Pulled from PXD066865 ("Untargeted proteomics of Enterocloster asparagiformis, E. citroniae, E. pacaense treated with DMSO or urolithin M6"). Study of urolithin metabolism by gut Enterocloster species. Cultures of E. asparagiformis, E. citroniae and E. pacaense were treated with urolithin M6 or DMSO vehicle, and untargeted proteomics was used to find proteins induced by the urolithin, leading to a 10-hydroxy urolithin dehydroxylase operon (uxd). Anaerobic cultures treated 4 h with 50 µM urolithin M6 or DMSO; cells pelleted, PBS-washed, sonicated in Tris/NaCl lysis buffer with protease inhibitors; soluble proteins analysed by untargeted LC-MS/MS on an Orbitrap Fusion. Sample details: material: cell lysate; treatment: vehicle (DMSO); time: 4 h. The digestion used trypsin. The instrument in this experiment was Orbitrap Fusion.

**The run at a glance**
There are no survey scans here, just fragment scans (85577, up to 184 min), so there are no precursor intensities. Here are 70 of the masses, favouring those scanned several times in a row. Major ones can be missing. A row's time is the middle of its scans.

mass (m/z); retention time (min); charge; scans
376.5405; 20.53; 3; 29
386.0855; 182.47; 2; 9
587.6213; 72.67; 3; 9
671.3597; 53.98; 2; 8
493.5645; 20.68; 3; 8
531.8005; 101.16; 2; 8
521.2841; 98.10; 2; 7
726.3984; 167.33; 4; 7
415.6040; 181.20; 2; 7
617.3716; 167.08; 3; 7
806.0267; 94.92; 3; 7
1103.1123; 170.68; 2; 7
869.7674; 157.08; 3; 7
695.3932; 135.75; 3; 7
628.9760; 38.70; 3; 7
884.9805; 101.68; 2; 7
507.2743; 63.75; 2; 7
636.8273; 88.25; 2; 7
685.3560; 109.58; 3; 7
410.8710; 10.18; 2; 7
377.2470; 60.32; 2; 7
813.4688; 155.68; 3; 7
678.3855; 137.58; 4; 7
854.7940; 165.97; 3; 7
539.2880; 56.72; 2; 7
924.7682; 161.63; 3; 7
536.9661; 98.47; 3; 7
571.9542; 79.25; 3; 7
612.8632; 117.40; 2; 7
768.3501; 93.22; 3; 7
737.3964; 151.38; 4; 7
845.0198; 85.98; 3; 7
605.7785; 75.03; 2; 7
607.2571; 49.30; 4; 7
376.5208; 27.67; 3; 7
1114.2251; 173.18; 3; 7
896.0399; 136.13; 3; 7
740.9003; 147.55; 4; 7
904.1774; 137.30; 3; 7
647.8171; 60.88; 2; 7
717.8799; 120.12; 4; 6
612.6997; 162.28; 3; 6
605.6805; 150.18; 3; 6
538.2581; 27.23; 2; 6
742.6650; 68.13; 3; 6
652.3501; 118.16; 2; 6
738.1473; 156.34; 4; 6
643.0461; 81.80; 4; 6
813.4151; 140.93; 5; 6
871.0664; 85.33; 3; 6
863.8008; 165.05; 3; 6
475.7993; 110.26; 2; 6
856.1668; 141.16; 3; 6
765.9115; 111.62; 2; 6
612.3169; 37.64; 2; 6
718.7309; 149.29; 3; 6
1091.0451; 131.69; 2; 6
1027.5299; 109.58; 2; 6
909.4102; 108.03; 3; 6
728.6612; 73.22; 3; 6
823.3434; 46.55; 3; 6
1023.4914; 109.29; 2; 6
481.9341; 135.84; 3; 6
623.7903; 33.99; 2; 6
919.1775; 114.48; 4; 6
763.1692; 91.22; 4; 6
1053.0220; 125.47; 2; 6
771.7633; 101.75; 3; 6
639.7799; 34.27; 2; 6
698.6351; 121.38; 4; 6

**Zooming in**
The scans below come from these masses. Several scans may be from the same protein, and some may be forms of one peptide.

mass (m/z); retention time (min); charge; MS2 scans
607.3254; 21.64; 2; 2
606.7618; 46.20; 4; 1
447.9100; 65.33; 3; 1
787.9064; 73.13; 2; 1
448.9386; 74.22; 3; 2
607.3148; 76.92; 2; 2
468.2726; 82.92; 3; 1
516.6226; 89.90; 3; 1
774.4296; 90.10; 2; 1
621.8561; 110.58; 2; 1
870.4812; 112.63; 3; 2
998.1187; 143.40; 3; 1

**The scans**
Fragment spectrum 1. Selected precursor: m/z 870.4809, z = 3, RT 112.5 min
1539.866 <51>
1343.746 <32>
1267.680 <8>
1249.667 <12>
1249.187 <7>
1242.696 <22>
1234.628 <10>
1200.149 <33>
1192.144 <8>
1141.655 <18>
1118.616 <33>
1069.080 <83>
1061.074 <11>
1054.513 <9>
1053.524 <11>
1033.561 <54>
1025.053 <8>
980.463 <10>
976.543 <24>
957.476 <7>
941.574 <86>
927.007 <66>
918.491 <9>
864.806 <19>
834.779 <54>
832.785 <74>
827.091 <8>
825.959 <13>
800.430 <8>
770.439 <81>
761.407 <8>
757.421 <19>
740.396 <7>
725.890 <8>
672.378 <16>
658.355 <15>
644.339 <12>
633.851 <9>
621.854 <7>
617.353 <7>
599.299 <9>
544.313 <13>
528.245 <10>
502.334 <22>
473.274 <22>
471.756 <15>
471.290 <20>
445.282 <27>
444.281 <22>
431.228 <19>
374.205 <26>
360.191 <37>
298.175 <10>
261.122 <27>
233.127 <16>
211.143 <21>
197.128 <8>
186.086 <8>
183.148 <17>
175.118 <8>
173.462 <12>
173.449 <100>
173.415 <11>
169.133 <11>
Annotation:
- y1 +R, 175.118
- y4 +LLT, 502.334
- y5 +D, 617.353
- y8 +PVK, 941.574
- y8++, 471.290
- y10 +AE, 1141.655
- y11 +T, 1242.696
- y11++, 621.854
- y12 +T, 1343.746
- y12++, 672.378
- y14 +PV, 1539.866
- y14++, 770.439
- y17++ +NAQ, 927.007
- y18++ +V, 976.543
- y19++ +N, 1033.561
- y20++ +A, 1069.080
- y21++ +V, 1118.616
- y22++ +Y, 1200.149
- y22+++, 800.430
- y23+++ +P, 832.785
- b2 +IP, 211.143
- b3 +Y, 374.205
- b4 +V, 473.274
- b5 +A, 544.313
- b6 +N, 658.355
- b7 +V, 757.421
- y15-NH3++, 825.959
- y17-NH3++, 918.491
- y19-NH3++, 1025.053
- b7-NH3, 740.396
- b10-NH3, 1053.524
- a2, 183.148
- a4, 445.282
- p-NH3+++, 864.806
- int PV-CO, 169.133
- int AN, 186.086
- int PV, 197.128
- int PY-CO, 233.127
- int PY, 261.122
- int PVT, 298.175
- int PYV, 360.191
- int PYVA, 431.228
- int PVTTAE, 599.299
- int PYVANV, 644.339
Ranking:
1. IPYVANVNAQPVTTAEPVKDLLTR, probability 0.99
Protein: Malonyl CoA-acyl carrier protein transacylase (fabD, A0ABV1CZS3, Enterocloster hominis)

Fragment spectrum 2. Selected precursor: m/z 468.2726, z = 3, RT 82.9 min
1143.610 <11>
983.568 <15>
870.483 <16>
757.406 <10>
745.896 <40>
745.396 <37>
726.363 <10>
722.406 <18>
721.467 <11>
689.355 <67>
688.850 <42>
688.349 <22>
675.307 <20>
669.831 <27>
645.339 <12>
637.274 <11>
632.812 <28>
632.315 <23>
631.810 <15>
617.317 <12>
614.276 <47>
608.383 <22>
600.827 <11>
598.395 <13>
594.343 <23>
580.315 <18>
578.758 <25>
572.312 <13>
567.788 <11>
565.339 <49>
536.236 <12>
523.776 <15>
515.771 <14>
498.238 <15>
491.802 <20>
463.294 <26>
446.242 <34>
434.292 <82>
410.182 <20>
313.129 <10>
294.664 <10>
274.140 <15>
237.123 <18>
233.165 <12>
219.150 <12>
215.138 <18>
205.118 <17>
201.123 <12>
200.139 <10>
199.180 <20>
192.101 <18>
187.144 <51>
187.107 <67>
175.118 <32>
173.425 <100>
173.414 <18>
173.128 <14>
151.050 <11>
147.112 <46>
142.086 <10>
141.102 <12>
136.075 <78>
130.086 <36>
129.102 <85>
Annotation:
- y1 +K, 147.112
- y3++ +II, 187.144
- y6 +PAG, 598.395
- y8++ +LR, 434.292
- y9++ +D, 491.802
- y10++ +F, 565.339
- b2 +SK(+58.01), 274.140
- b4 +FD, 536.236
- b9++, 515.771
- b10 +I, 1143.610
- b10++, 572.312
- y1-H2O, 129.102
- y1-NH3, 130.086
Ranking:
1. SK(+58.01)FDLRPAGIIK, probability 0.75
Protein: S-adenosylmethionine synthase (metK, C0CTJ8, [Clostridium] asparagiforme), if the peptide is right

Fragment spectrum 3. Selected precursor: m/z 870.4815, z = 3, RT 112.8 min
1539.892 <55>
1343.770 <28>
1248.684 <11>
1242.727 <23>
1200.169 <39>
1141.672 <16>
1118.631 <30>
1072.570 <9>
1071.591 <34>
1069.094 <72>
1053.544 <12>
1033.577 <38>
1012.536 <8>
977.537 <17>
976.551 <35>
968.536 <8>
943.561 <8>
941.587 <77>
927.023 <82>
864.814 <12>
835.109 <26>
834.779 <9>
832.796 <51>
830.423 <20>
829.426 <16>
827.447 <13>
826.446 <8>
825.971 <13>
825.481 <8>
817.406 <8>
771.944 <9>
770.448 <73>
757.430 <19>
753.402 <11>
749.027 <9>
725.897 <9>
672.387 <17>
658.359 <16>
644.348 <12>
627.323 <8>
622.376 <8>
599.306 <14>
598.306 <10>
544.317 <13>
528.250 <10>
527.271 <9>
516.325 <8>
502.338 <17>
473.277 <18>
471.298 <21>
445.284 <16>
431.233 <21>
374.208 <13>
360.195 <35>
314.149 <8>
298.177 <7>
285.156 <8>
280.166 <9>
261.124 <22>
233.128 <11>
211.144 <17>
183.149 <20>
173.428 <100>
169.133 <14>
Same precursor as scan 1 and at about the same time. The peaks in common include scan 1's y14++, y17++, y18++, y19++, y20++, y21++, y22++ and y23+++.
Annotation:
- y4, 502.338
- y8, 941.587
- y8++, 471.298
- y10 +AE, 1141.672
- y11 +T, 1242.727
- y12 +T, 1343.770
- y12++, 672.387
- y14 +PV, 1539.892
- y14++, 770.448
- y17++ +NAQ, 927.023
- y18++ +V, 976.551
- y19++ +N, 1033.577
- y20++ +A, 1069.094
- y21++ +V, 1118.631
- y22++ +Y, 1200.169
- y23++ +P, 1248.684
- y23+++, 832.796
- b2 +IP, 211.144
- b3 +Y, 374.208
- b4 +V, 473.277
- b5 +A, 544.317
- b6 +N, 658.359
- b7 +V, 757.430
- y15-H2O++, 825.481
- y15-NH3++, 825.971
- b10-NH3, 1053.544
- a2, 183.149
- a4, 445.284
- a5, 516.325
- p-NH3+++, 864.814
- int PY, 261.124
- int PVT-H2O, 280.166
- int VAN, 285.156
- int PVT, 298.177
- int NAQ, 314.149
- int PYV, 360.195
- int PYVA, 431.233
- int PVTTAE, 599.306
- int PYVANV, 644.348
Ranking:
1. IPYVANVNAQPVTTAEPVKDLLTR, probability 0.99
Protein: Malonyl CoA-acyl carrier protein transacylase (fabD, A0ABV1CZS3, Enterocloster hominis)

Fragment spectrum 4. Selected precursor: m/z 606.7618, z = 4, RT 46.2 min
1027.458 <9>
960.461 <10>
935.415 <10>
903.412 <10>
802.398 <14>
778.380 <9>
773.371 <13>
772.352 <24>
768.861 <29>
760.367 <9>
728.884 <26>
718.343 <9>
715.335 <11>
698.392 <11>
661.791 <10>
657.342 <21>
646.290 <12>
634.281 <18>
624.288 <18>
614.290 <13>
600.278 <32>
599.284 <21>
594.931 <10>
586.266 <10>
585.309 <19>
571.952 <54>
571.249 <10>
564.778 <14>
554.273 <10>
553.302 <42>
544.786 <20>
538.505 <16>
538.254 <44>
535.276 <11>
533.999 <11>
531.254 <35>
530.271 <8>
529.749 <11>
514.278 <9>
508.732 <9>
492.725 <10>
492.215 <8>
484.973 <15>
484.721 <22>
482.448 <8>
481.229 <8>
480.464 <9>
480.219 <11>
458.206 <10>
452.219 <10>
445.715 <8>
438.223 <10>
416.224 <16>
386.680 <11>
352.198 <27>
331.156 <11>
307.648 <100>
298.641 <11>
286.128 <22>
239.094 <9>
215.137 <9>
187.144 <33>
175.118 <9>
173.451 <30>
Annotation: none
Ranking: none found

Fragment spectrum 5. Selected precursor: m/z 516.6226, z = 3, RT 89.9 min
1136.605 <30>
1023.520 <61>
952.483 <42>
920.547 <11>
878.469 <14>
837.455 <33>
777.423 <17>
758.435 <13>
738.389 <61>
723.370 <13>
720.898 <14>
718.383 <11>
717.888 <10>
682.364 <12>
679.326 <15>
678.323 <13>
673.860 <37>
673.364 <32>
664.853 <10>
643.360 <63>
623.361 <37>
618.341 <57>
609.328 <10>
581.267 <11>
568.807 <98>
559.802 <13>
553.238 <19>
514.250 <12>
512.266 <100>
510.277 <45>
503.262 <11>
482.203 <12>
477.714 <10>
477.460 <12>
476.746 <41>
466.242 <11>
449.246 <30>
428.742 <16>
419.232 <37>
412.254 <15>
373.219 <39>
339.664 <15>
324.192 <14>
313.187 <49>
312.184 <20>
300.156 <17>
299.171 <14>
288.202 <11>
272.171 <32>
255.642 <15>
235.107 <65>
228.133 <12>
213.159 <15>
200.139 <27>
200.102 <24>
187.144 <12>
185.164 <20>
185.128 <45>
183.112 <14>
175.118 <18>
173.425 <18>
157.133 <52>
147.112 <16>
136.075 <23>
Annotation:
- y1 +R, 175.118
- y2 +P, 272.171
- y3 +T, 373.219
- y4 +H, 510.277
- y4++, 255.642
- y5 +I, 623.361
- y5++, 312.184
- y6 +D, 738.389
- y7 +V, 837.455
- y7++, 419.232
- y8 +D, 952.483
- y8++, 476.746
- y9 +A, 1023.520
- y9++, 512.266
- y10 +L, 1136.605
- y10++, 568.807
- y11++ +V, 618.341
- y12++ +Q, 682.364
- y13++ +A, 717.888
- b2 +LA, 185.128
- b3 +Q, 313.187
- b4 +V, 412.254
- y9-H2O++, 503.262
- y10-H2O++, 559.802
- y11-H2O++, 609.328
- y12-H2O++, 673.364
- y12-NH3++, 673.860
- a2, 157.133
- int VL-CO, 185.164
- int AQ, 200.102
- int QV-CO, 200.139
- int VL, 213.159
- int QV, 228.133
- int AQV, 299.171
- int LAD, 300.156
- y13++ isotope, 718.383
Ranking:
1. LAQVLADVDIHTPR, probability 0.99
Protein: Malonyl CoA-acyl carrier protein transacylase (fabD, A0ABV1CZS3, Enterocloster hominis)

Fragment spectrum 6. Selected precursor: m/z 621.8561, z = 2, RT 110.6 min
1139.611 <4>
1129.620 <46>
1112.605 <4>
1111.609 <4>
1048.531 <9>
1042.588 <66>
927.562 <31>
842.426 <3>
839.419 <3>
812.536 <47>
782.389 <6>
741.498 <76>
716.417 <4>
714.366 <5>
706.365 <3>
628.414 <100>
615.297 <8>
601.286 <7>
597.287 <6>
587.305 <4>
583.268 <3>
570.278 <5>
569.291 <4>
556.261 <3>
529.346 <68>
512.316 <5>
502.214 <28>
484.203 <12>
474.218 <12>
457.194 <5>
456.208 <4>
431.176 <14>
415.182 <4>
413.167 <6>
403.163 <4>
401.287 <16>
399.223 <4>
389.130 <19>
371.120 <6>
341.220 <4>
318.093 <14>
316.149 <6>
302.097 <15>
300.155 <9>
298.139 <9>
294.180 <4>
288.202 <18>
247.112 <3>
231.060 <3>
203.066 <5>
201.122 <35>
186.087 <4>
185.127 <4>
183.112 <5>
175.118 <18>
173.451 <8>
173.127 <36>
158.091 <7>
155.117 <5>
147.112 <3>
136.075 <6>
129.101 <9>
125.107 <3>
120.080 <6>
Annotation:
- y1 +R, 175.118
- y2 +I, 288.202
- y3 +I, 401.287
- y4 +Q, 529.346
- y5 +V, 628.414
- y6 +L, 741.498
- y7 +A, 812.536
- y8 +D, 927.562
- y9 +D, 1042.588
- y10 +S, 1129.620
- b2 +LS, 201.122
- b3 +D, 316.149
- b4 +D, 431.176
- b5 +A, 502.214
- b6 +L, 615.297
- b7 +V, 714.366
- b8 +Q, 842.426
- y1-NH3, 158.091
- y4-NH3, 512.316
- y10-H2O, 1111.609
- b2-H2O, 183.112
- b3-H2O, 298.139
- b4-H2O, 413.167
- b5-H2O, 484.203
- b6-H2O, 597.287
- a2, 173.127
- a5, 474.218
- a6, 587.305
- int AL, 185.127
- int SD, 203.066
- int DD, 231.060
- int DAL, 300.155
- int DDA, 302.097
- int SDD, 318.093
- int LVQ, 341.220
- int SDDA, 389.130
- int DALV, 399.223
- int DDAL, 415.182
- y10-H2O isotope, 1112.605
Ranking:
1. LSDDALVQIIR, probability 0.99
Protein: S-adenosylmethionine synthase (metK, C0CTJ8, [Clostridium] asparagiforme)

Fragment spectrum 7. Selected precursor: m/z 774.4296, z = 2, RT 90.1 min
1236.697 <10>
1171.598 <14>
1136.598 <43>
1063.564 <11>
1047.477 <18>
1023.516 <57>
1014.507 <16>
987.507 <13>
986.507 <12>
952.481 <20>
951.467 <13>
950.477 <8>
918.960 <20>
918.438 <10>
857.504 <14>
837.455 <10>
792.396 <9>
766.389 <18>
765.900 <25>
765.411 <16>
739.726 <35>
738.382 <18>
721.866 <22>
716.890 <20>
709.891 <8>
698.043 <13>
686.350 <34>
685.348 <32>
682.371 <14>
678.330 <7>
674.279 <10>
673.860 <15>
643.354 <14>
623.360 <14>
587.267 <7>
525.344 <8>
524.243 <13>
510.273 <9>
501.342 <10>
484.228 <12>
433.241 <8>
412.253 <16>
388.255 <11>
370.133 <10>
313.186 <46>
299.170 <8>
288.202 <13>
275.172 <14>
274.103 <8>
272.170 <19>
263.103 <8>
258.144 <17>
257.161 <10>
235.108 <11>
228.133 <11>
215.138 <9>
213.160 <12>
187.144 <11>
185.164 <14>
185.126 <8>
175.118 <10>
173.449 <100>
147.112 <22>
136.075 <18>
Same neutral mass as scan 5, at another charge and at about the same time. The peaks in common include scan 5's y4, y5, y6, y7, y8, y9, y10 and y12++.
Annotation:
- y1 +R, 175.118
- y2 +P, 272.170
- y4 +HT, 510.273
- y5 +I, 623.360
- y6 +D, 738.382
- y7 +V, 837.455
- y8 +D, 952.481
- y9 +A, 1023.516
- y10 +L, 1136.598
- y12++ +QV, 682.371
- b2 +LA, 185.126
- b3 +Q, 313.186
- b4 +V, 412.253
- y12-NH3++, 673.860
- int AQV, 299.170
Ranking:
1. LAQVLADVDIHTPR, probability 0.99
Protein: Malonyl CoA-acyl carrier protein transacylase (fabD, A0ABV1CZS3, Enterocloster hominis)

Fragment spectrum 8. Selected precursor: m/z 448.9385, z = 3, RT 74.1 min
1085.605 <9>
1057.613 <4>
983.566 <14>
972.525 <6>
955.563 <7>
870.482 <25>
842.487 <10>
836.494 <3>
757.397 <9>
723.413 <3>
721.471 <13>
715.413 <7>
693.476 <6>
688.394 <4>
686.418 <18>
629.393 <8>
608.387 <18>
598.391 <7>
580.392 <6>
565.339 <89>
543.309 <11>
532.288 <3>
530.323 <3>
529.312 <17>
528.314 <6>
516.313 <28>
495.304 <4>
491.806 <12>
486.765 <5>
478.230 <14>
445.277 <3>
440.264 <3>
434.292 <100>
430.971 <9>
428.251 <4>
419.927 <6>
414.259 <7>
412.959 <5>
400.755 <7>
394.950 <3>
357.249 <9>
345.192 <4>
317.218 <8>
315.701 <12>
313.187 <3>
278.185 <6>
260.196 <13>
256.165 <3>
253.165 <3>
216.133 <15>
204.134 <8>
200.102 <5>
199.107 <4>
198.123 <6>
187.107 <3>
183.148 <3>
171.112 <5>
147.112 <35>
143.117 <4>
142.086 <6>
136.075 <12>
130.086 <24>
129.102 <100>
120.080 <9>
Annotation:
- y1 +K, 147.112
- y2 +I, 260.196
- y6, 598.391
- y8++ +LR, 434.292
- y9++ +D, 491.806
- y10++ +F, 565.339
- y11++ +K, 629.393
- y11+++, 419.927
- b2 +SK, 216.133
- b4 +FD, 478.230
- b9, 972.525
- b9++, 486.765
- b10 +I, 1085.605
- b10++, 543.309
- y1-H2O, 129.102
- y1-NH3, 130.086
- b2-H2O, 198.123
- b2-NH3, 199.107
- b3-H2O, 345.192
- a10, 1057.613
- int GI-CO, 143.117
- int GI, 171.112
- int FDLR, 532.288
- Imm-F, 120.080
Ranking:
1. SKFDLRPAGIIK, probability 0.99
Protein: S-adenosylmethionine synthase (metK, C0CTJ8, [Clostridium] asparagiforme)

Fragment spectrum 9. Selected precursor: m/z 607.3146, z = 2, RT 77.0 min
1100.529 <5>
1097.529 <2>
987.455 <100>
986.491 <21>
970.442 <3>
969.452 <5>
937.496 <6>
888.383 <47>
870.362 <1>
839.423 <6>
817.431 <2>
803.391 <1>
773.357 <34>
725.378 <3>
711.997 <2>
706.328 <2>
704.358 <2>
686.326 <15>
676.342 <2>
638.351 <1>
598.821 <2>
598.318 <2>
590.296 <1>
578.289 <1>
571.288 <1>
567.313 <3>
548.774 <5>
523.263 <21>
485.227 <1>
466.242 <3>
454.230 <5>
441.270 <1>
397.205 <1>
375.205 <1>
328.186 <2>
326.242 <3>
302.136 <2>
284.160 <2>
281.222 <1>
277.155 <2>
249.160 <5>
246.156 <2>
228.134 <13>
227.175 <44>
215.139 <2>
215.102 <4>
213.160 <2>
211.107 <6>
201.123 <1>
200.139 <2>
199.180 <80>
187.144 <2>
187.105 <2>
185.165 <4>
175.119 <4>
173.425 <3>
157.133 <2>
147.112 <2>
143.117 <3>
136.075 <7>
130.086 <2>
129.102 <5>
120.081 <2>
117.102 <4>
Annotation:
- y1 +R, 175.119
- y2 +A, 246.156
- y4 +GY, 466.242
- y5 +G, 523.263
- y6 +Y, 686.326
- y7 +S, 773.357
- y8 +D, 888.383
- y9 +V, 987.455
- y10 +I, 1100.529
- b2 +II, 227.175
- b3 +V, 326.242
- b4 +D, 441.270
- y9-H2O, 969.452
- y9-H2O++, 485.227
- a2, 199.180
- int IV-CO, 185.165
- int VD-CO, 187.105
- int IV, 213.160
- int VD, 215.102
- int VDS, 302.136
- int IVD, 328.186
- Imm-Y, 136.075
Ranking:
1. IIVDSYGGYAR, probability 0.99
Protein: S-adenosylmethionine synthase (metK, C0CTJ8, [Clostridium] asparagiforme)
Looks chimeric with: VQFNSAIGSYK, 2+, precursor 607.32. Ions: y1 147.112, b2 228.134, b3 375.205, y3 397.205, y4 454.230, y5 567.313, y6 638.351, y7 725.378, y8 839.423, y9 986.491

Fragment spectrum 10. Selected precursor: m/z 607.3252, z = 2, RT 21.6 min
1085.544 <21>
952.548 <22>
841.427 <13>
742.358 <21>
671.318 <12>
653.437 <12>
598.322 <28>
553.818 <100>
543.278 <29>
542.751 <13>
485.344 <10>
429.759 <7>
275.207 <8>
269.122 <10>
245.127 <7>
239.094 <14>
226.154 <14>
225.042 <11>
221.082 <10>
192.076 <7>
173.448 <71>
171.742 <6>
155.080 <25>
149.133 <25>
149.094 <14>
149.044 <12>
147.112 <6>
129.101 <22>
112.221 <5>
Annotation:
- y6, 671.318
- y7 +A, 742.358
- y8 +V, 841.427
- y10 +PF, 1085.544
- y10++, 543.278
- b2 +KP, 226.154
- p-H2O++, 598.322
Ranking:
1. KPFVASHSNAR, probability 0.95
Protein: Membrane dipeptidase (GPL26_18595, A0A3E2VH48, Enterocloster citroniae)

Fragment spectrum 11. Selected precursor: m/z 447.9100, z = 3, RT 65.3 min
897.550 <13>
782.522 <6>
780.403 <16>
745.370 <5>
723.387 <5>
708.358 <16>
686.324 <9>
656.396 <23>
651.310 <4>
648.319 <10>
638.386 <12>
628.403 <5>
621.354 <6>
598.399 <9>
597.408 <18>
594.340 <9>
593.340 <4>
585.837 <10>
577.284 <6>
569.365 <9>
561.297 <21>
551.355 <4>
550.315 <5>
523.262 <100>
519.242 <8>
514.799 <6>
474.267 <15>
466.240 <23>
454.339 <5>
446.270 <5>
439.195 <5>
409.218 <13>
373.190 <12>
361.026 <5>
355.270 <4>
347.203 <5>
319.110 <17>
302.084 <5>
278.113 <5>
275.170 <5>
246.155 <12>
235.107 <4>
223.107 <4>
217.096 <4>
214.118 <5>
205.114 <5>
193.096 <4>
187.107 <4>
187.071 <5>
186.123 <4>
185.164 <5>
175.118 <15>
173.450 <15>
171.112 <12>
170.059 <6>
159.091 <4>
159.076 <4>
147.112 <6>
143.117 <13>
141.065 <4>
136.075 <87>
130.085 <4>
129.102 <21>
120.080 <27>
Relative to scan 9, this peptide measures about 128.09 Da heavier. Shared peaks include that scan's y1, y2, y4, y5 and y6. Moved by the same mass: that scan's b2 to 355.270 (b3 here), b3 to 454.339 (b4 here), b4 to 569.365 (b5 here).
Annotation:
- y1 +R, 175.118
- y2 +A, 246.155
- y3 +Y, 409.218
- y3++, 205.114
- y4 +G, 466.240
- y5 +G, 523.262
- y6 +Y, 686.324
- b3 +KII, 355.270
- b4 +V, 454.339
- b5 +D, 569.365
- b6 +S, 656.396
- b5-H2O, 551.355
- b6-H2O, 638.386
- a6, 628.403
- int YA, 235.107
- int YGG, 278.113
- Imm-Y, 136.075
Ranking:
1. KIIVDSYGGYAR, probability 0.99
Protein: S-adenosylmethionine synthase (metK, C0CTJ8, [Clostridium] asparagiforme)

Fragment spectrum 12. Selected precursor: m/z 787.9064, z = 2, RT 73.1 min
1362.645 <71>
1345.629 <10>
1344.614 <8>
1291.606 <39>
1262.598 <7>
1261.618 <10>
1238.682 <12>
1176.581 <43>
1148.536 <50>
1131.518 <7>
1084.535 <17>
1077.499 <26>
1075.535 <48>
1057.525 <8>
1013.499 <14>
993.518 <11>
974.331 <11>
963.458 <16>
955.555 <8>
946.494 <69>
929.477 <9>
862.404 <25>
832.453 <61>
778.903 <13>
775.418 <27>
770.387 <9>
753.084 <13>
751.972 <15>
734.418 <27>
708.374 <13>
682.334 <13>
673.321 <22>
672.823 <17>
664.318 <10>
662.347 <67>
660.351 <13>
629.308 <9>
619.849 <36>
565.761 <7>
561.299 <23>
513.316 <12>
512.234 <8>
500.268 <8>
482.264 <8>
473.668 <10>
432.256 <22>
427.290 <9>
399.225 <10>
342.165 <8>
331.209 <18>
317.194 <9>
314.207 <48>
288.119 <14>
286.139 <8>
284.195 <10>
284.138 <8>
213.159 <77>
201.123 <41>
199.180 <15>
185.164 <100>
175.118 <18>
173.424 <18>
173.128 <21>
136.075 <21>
Annotation:
- y1 +R, 175.118
- y3 +GV, 331.209
- y4 +T, 432.256
- y5 +E, 561.299
- y6 +T, 662.347
- y7 +L, 775.418
- y8 +G, 832.453
- y9 +N, 946.494
- y10 +E, 1075.535
- y11 +T, 1176.581
- y12 +D, 1291.606
- y13 +A, 1362.645
- b2 +LV, 213.159
- b3 +A, 284.195
- b4 +D, 399.225
- b5 +T, 500.268
- b6 +E, 629.308
- y9-NH3, 929.477
- y10-H2O, 1057.525
- y13-H2O, 1344.614
- y13-NH3, 1345.629
- y13-H2O++, 672.823
- y13-NH3++, 673.321
- b5-H2O, 482.264
- a2, 185.164
- p-H2O++, 778.903
- int VAD, 286.139
- int ADT, 288.119
Ranking:
1. LVADTENGLTETGVR, probability 0.99
Protein: Membrane dipeptidase (GPL26_18595, A0A3E2VH48, Enterocloster citroniae)
Looks chimeric with: TVLIANTSDM(+15.99)PVAAR, 2+, precursor 787.91. Ions: b2 201.123, b3 314.207, y3 317.194, b4 427.290, y5 513.316, y6 660.351, y8 862.404, y9 963.458, y10 1077.499, y11 1148.536, y12 1261.618

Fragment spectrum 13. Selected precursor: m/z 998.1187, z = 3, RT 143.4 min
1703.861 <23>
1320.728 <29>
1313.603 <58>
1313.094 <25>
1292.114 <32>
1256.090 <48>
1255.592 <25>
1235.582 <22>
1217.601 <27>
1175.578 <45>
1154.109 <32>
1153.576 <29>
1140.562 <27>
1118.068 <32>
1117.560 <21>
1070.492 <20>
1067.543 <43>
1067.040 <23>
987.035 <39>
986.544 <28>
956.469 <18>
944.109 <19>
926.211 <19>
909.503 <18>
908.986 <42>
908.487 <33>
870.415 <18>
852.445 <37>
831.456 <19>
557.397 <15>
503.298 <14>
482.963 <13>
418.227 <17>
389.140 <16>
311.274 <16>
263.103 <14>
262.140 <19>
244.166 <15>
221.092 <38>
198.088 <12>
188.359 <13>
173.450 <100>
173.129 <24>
Annotation:
- y2 +DK, 262.140
- y4 +GV, 418.227
- y17++, 908.487
- y19++ +GV, 986.544
- y20++ +C[+58.0055], 1067.040
- y21++ +T, 1117.560
- y23++ +C[+58.0055]D, 1255.592
- y24++ +D, 1313.094
- b2 +YG, 221.092
- y17++ isotope, 908.986
- y20++ isotope, 1067.543
- y21++ isotope, 1118.068
- y23++ isotope, 1256.090
- y24++ isotope, 1313.603
Ranking:
1. YGFDC[+58.0055]DTC[+58.0055]GVITAIDEQSKDIALGVDK, probability 0.90
Protein: S-adenosylmethionine synthase (metK, C0CTJ8, [Clostridium] asparagiforme)

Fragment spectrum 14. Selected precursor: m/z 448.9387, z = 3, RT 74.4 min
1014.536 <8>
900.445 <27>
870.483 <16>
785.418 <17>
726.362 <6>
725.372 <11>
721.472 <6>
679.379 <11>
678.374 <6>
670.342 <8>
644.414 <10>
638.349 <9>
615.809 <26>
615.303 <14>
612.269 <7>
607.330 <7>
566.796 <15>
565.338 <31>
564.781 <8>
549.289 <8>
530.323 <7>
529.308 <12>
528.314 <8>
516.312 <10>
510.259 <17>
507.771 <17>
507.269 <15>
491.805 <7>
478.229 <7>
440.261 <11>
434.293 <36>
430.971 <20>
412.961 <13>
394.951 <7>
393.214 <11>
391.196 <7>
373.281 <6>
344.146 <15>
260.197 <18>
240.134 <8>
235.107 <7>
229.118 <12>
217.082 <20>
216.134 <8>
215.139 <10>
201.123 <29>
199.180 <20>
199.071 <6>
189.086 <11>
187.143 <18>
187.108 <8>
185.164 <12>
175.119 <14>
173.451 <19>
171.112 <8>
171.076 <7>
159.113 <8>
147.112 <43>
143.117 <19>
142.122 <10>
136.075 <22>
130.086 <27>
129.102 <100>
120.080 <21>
Same precursor as scan 8 and at about the same time. Recurring here: scan 8's b2, b4, y1, y2, y8++, y9++ and y10++.
Annotation:
- y1 +K, 147.112
- y2 +I, 260.197
- y3 +I, 373.281
- y3++, 187.143
- y8++, 434.293
- y9++ +D, 491.805
- y10++ +F, 565.338
- b2 +SK, 216.134
- b4 +FD, 478.229
- y1-H2O, 129.102
- y1-NH3, 130.086
- int KFD, 391.196
- Imm-F, 120.080
Ranking:
1. SKFDLRPAGIIK, probability 0.99
Protein: S-adenosylmethionine synthase (metK, C0CTJ8, [Clostridium] asparagiforme)

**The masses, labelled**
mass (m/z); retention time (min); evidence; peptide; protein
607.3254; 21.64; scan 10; KPFVASHSNAR; Membrane dipeptidase (A0A3E2VH48)
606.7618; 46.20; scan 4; unknown; -
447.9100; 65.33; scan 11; KIIVDSYGGYAR; metK
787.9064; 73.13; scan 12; LVADTENGLTETGVR; Membrane dipeptidase (A0A3E2VH48)
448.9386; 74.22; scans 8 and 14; SKFDLRPAGIIK; metK
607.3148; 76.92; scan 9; IIVDSYGGYAR; metK
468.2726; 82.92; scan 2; SK(+58.01)FDLRPAGIIK (uncertain); metK, if the peptide is right
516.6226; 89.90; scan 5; LAQVLADVDIHTPR; fabD
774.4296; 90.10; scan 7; LAQVLADVDIHTPR; fabD
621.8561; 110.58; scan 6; LSDDALVQIIR; metK
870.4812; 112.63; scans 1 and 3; IPYVANVNAQPVTTAEPVKDLLTR; fabD
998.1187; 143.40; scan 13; YGFDC[+58.0055]DTC[+58.0055]GVITAIDEQSKDIALGVDK; metK

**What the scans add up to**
- Scans 1, 3, 5 and 7: 2 peptides of Malonyl CoA-acyl carrier protein transacylase (fabD, A0ABV1CZS3, Enterocloster hominis). These scans cover residues 207-244 of its 306 residues.
- Scans 6, 8, 9, 11, 13 and 14: 5 peptides of S-adenosylmethionine synthase (metK, C0CTJ8, [Clostridium] asparagiforme). These scans cover residues 83-109, 261-272 and 336-358 of its 398 residues. Scan 2 may belong here too.
- Scans 10 and 12: 2 peptides of Membrane dipeptidase (GPL26_18595, A0A3E2VH48, Enterocloster citroniae). These scans cover residues 157-171 and 202-212 of its 331 residues.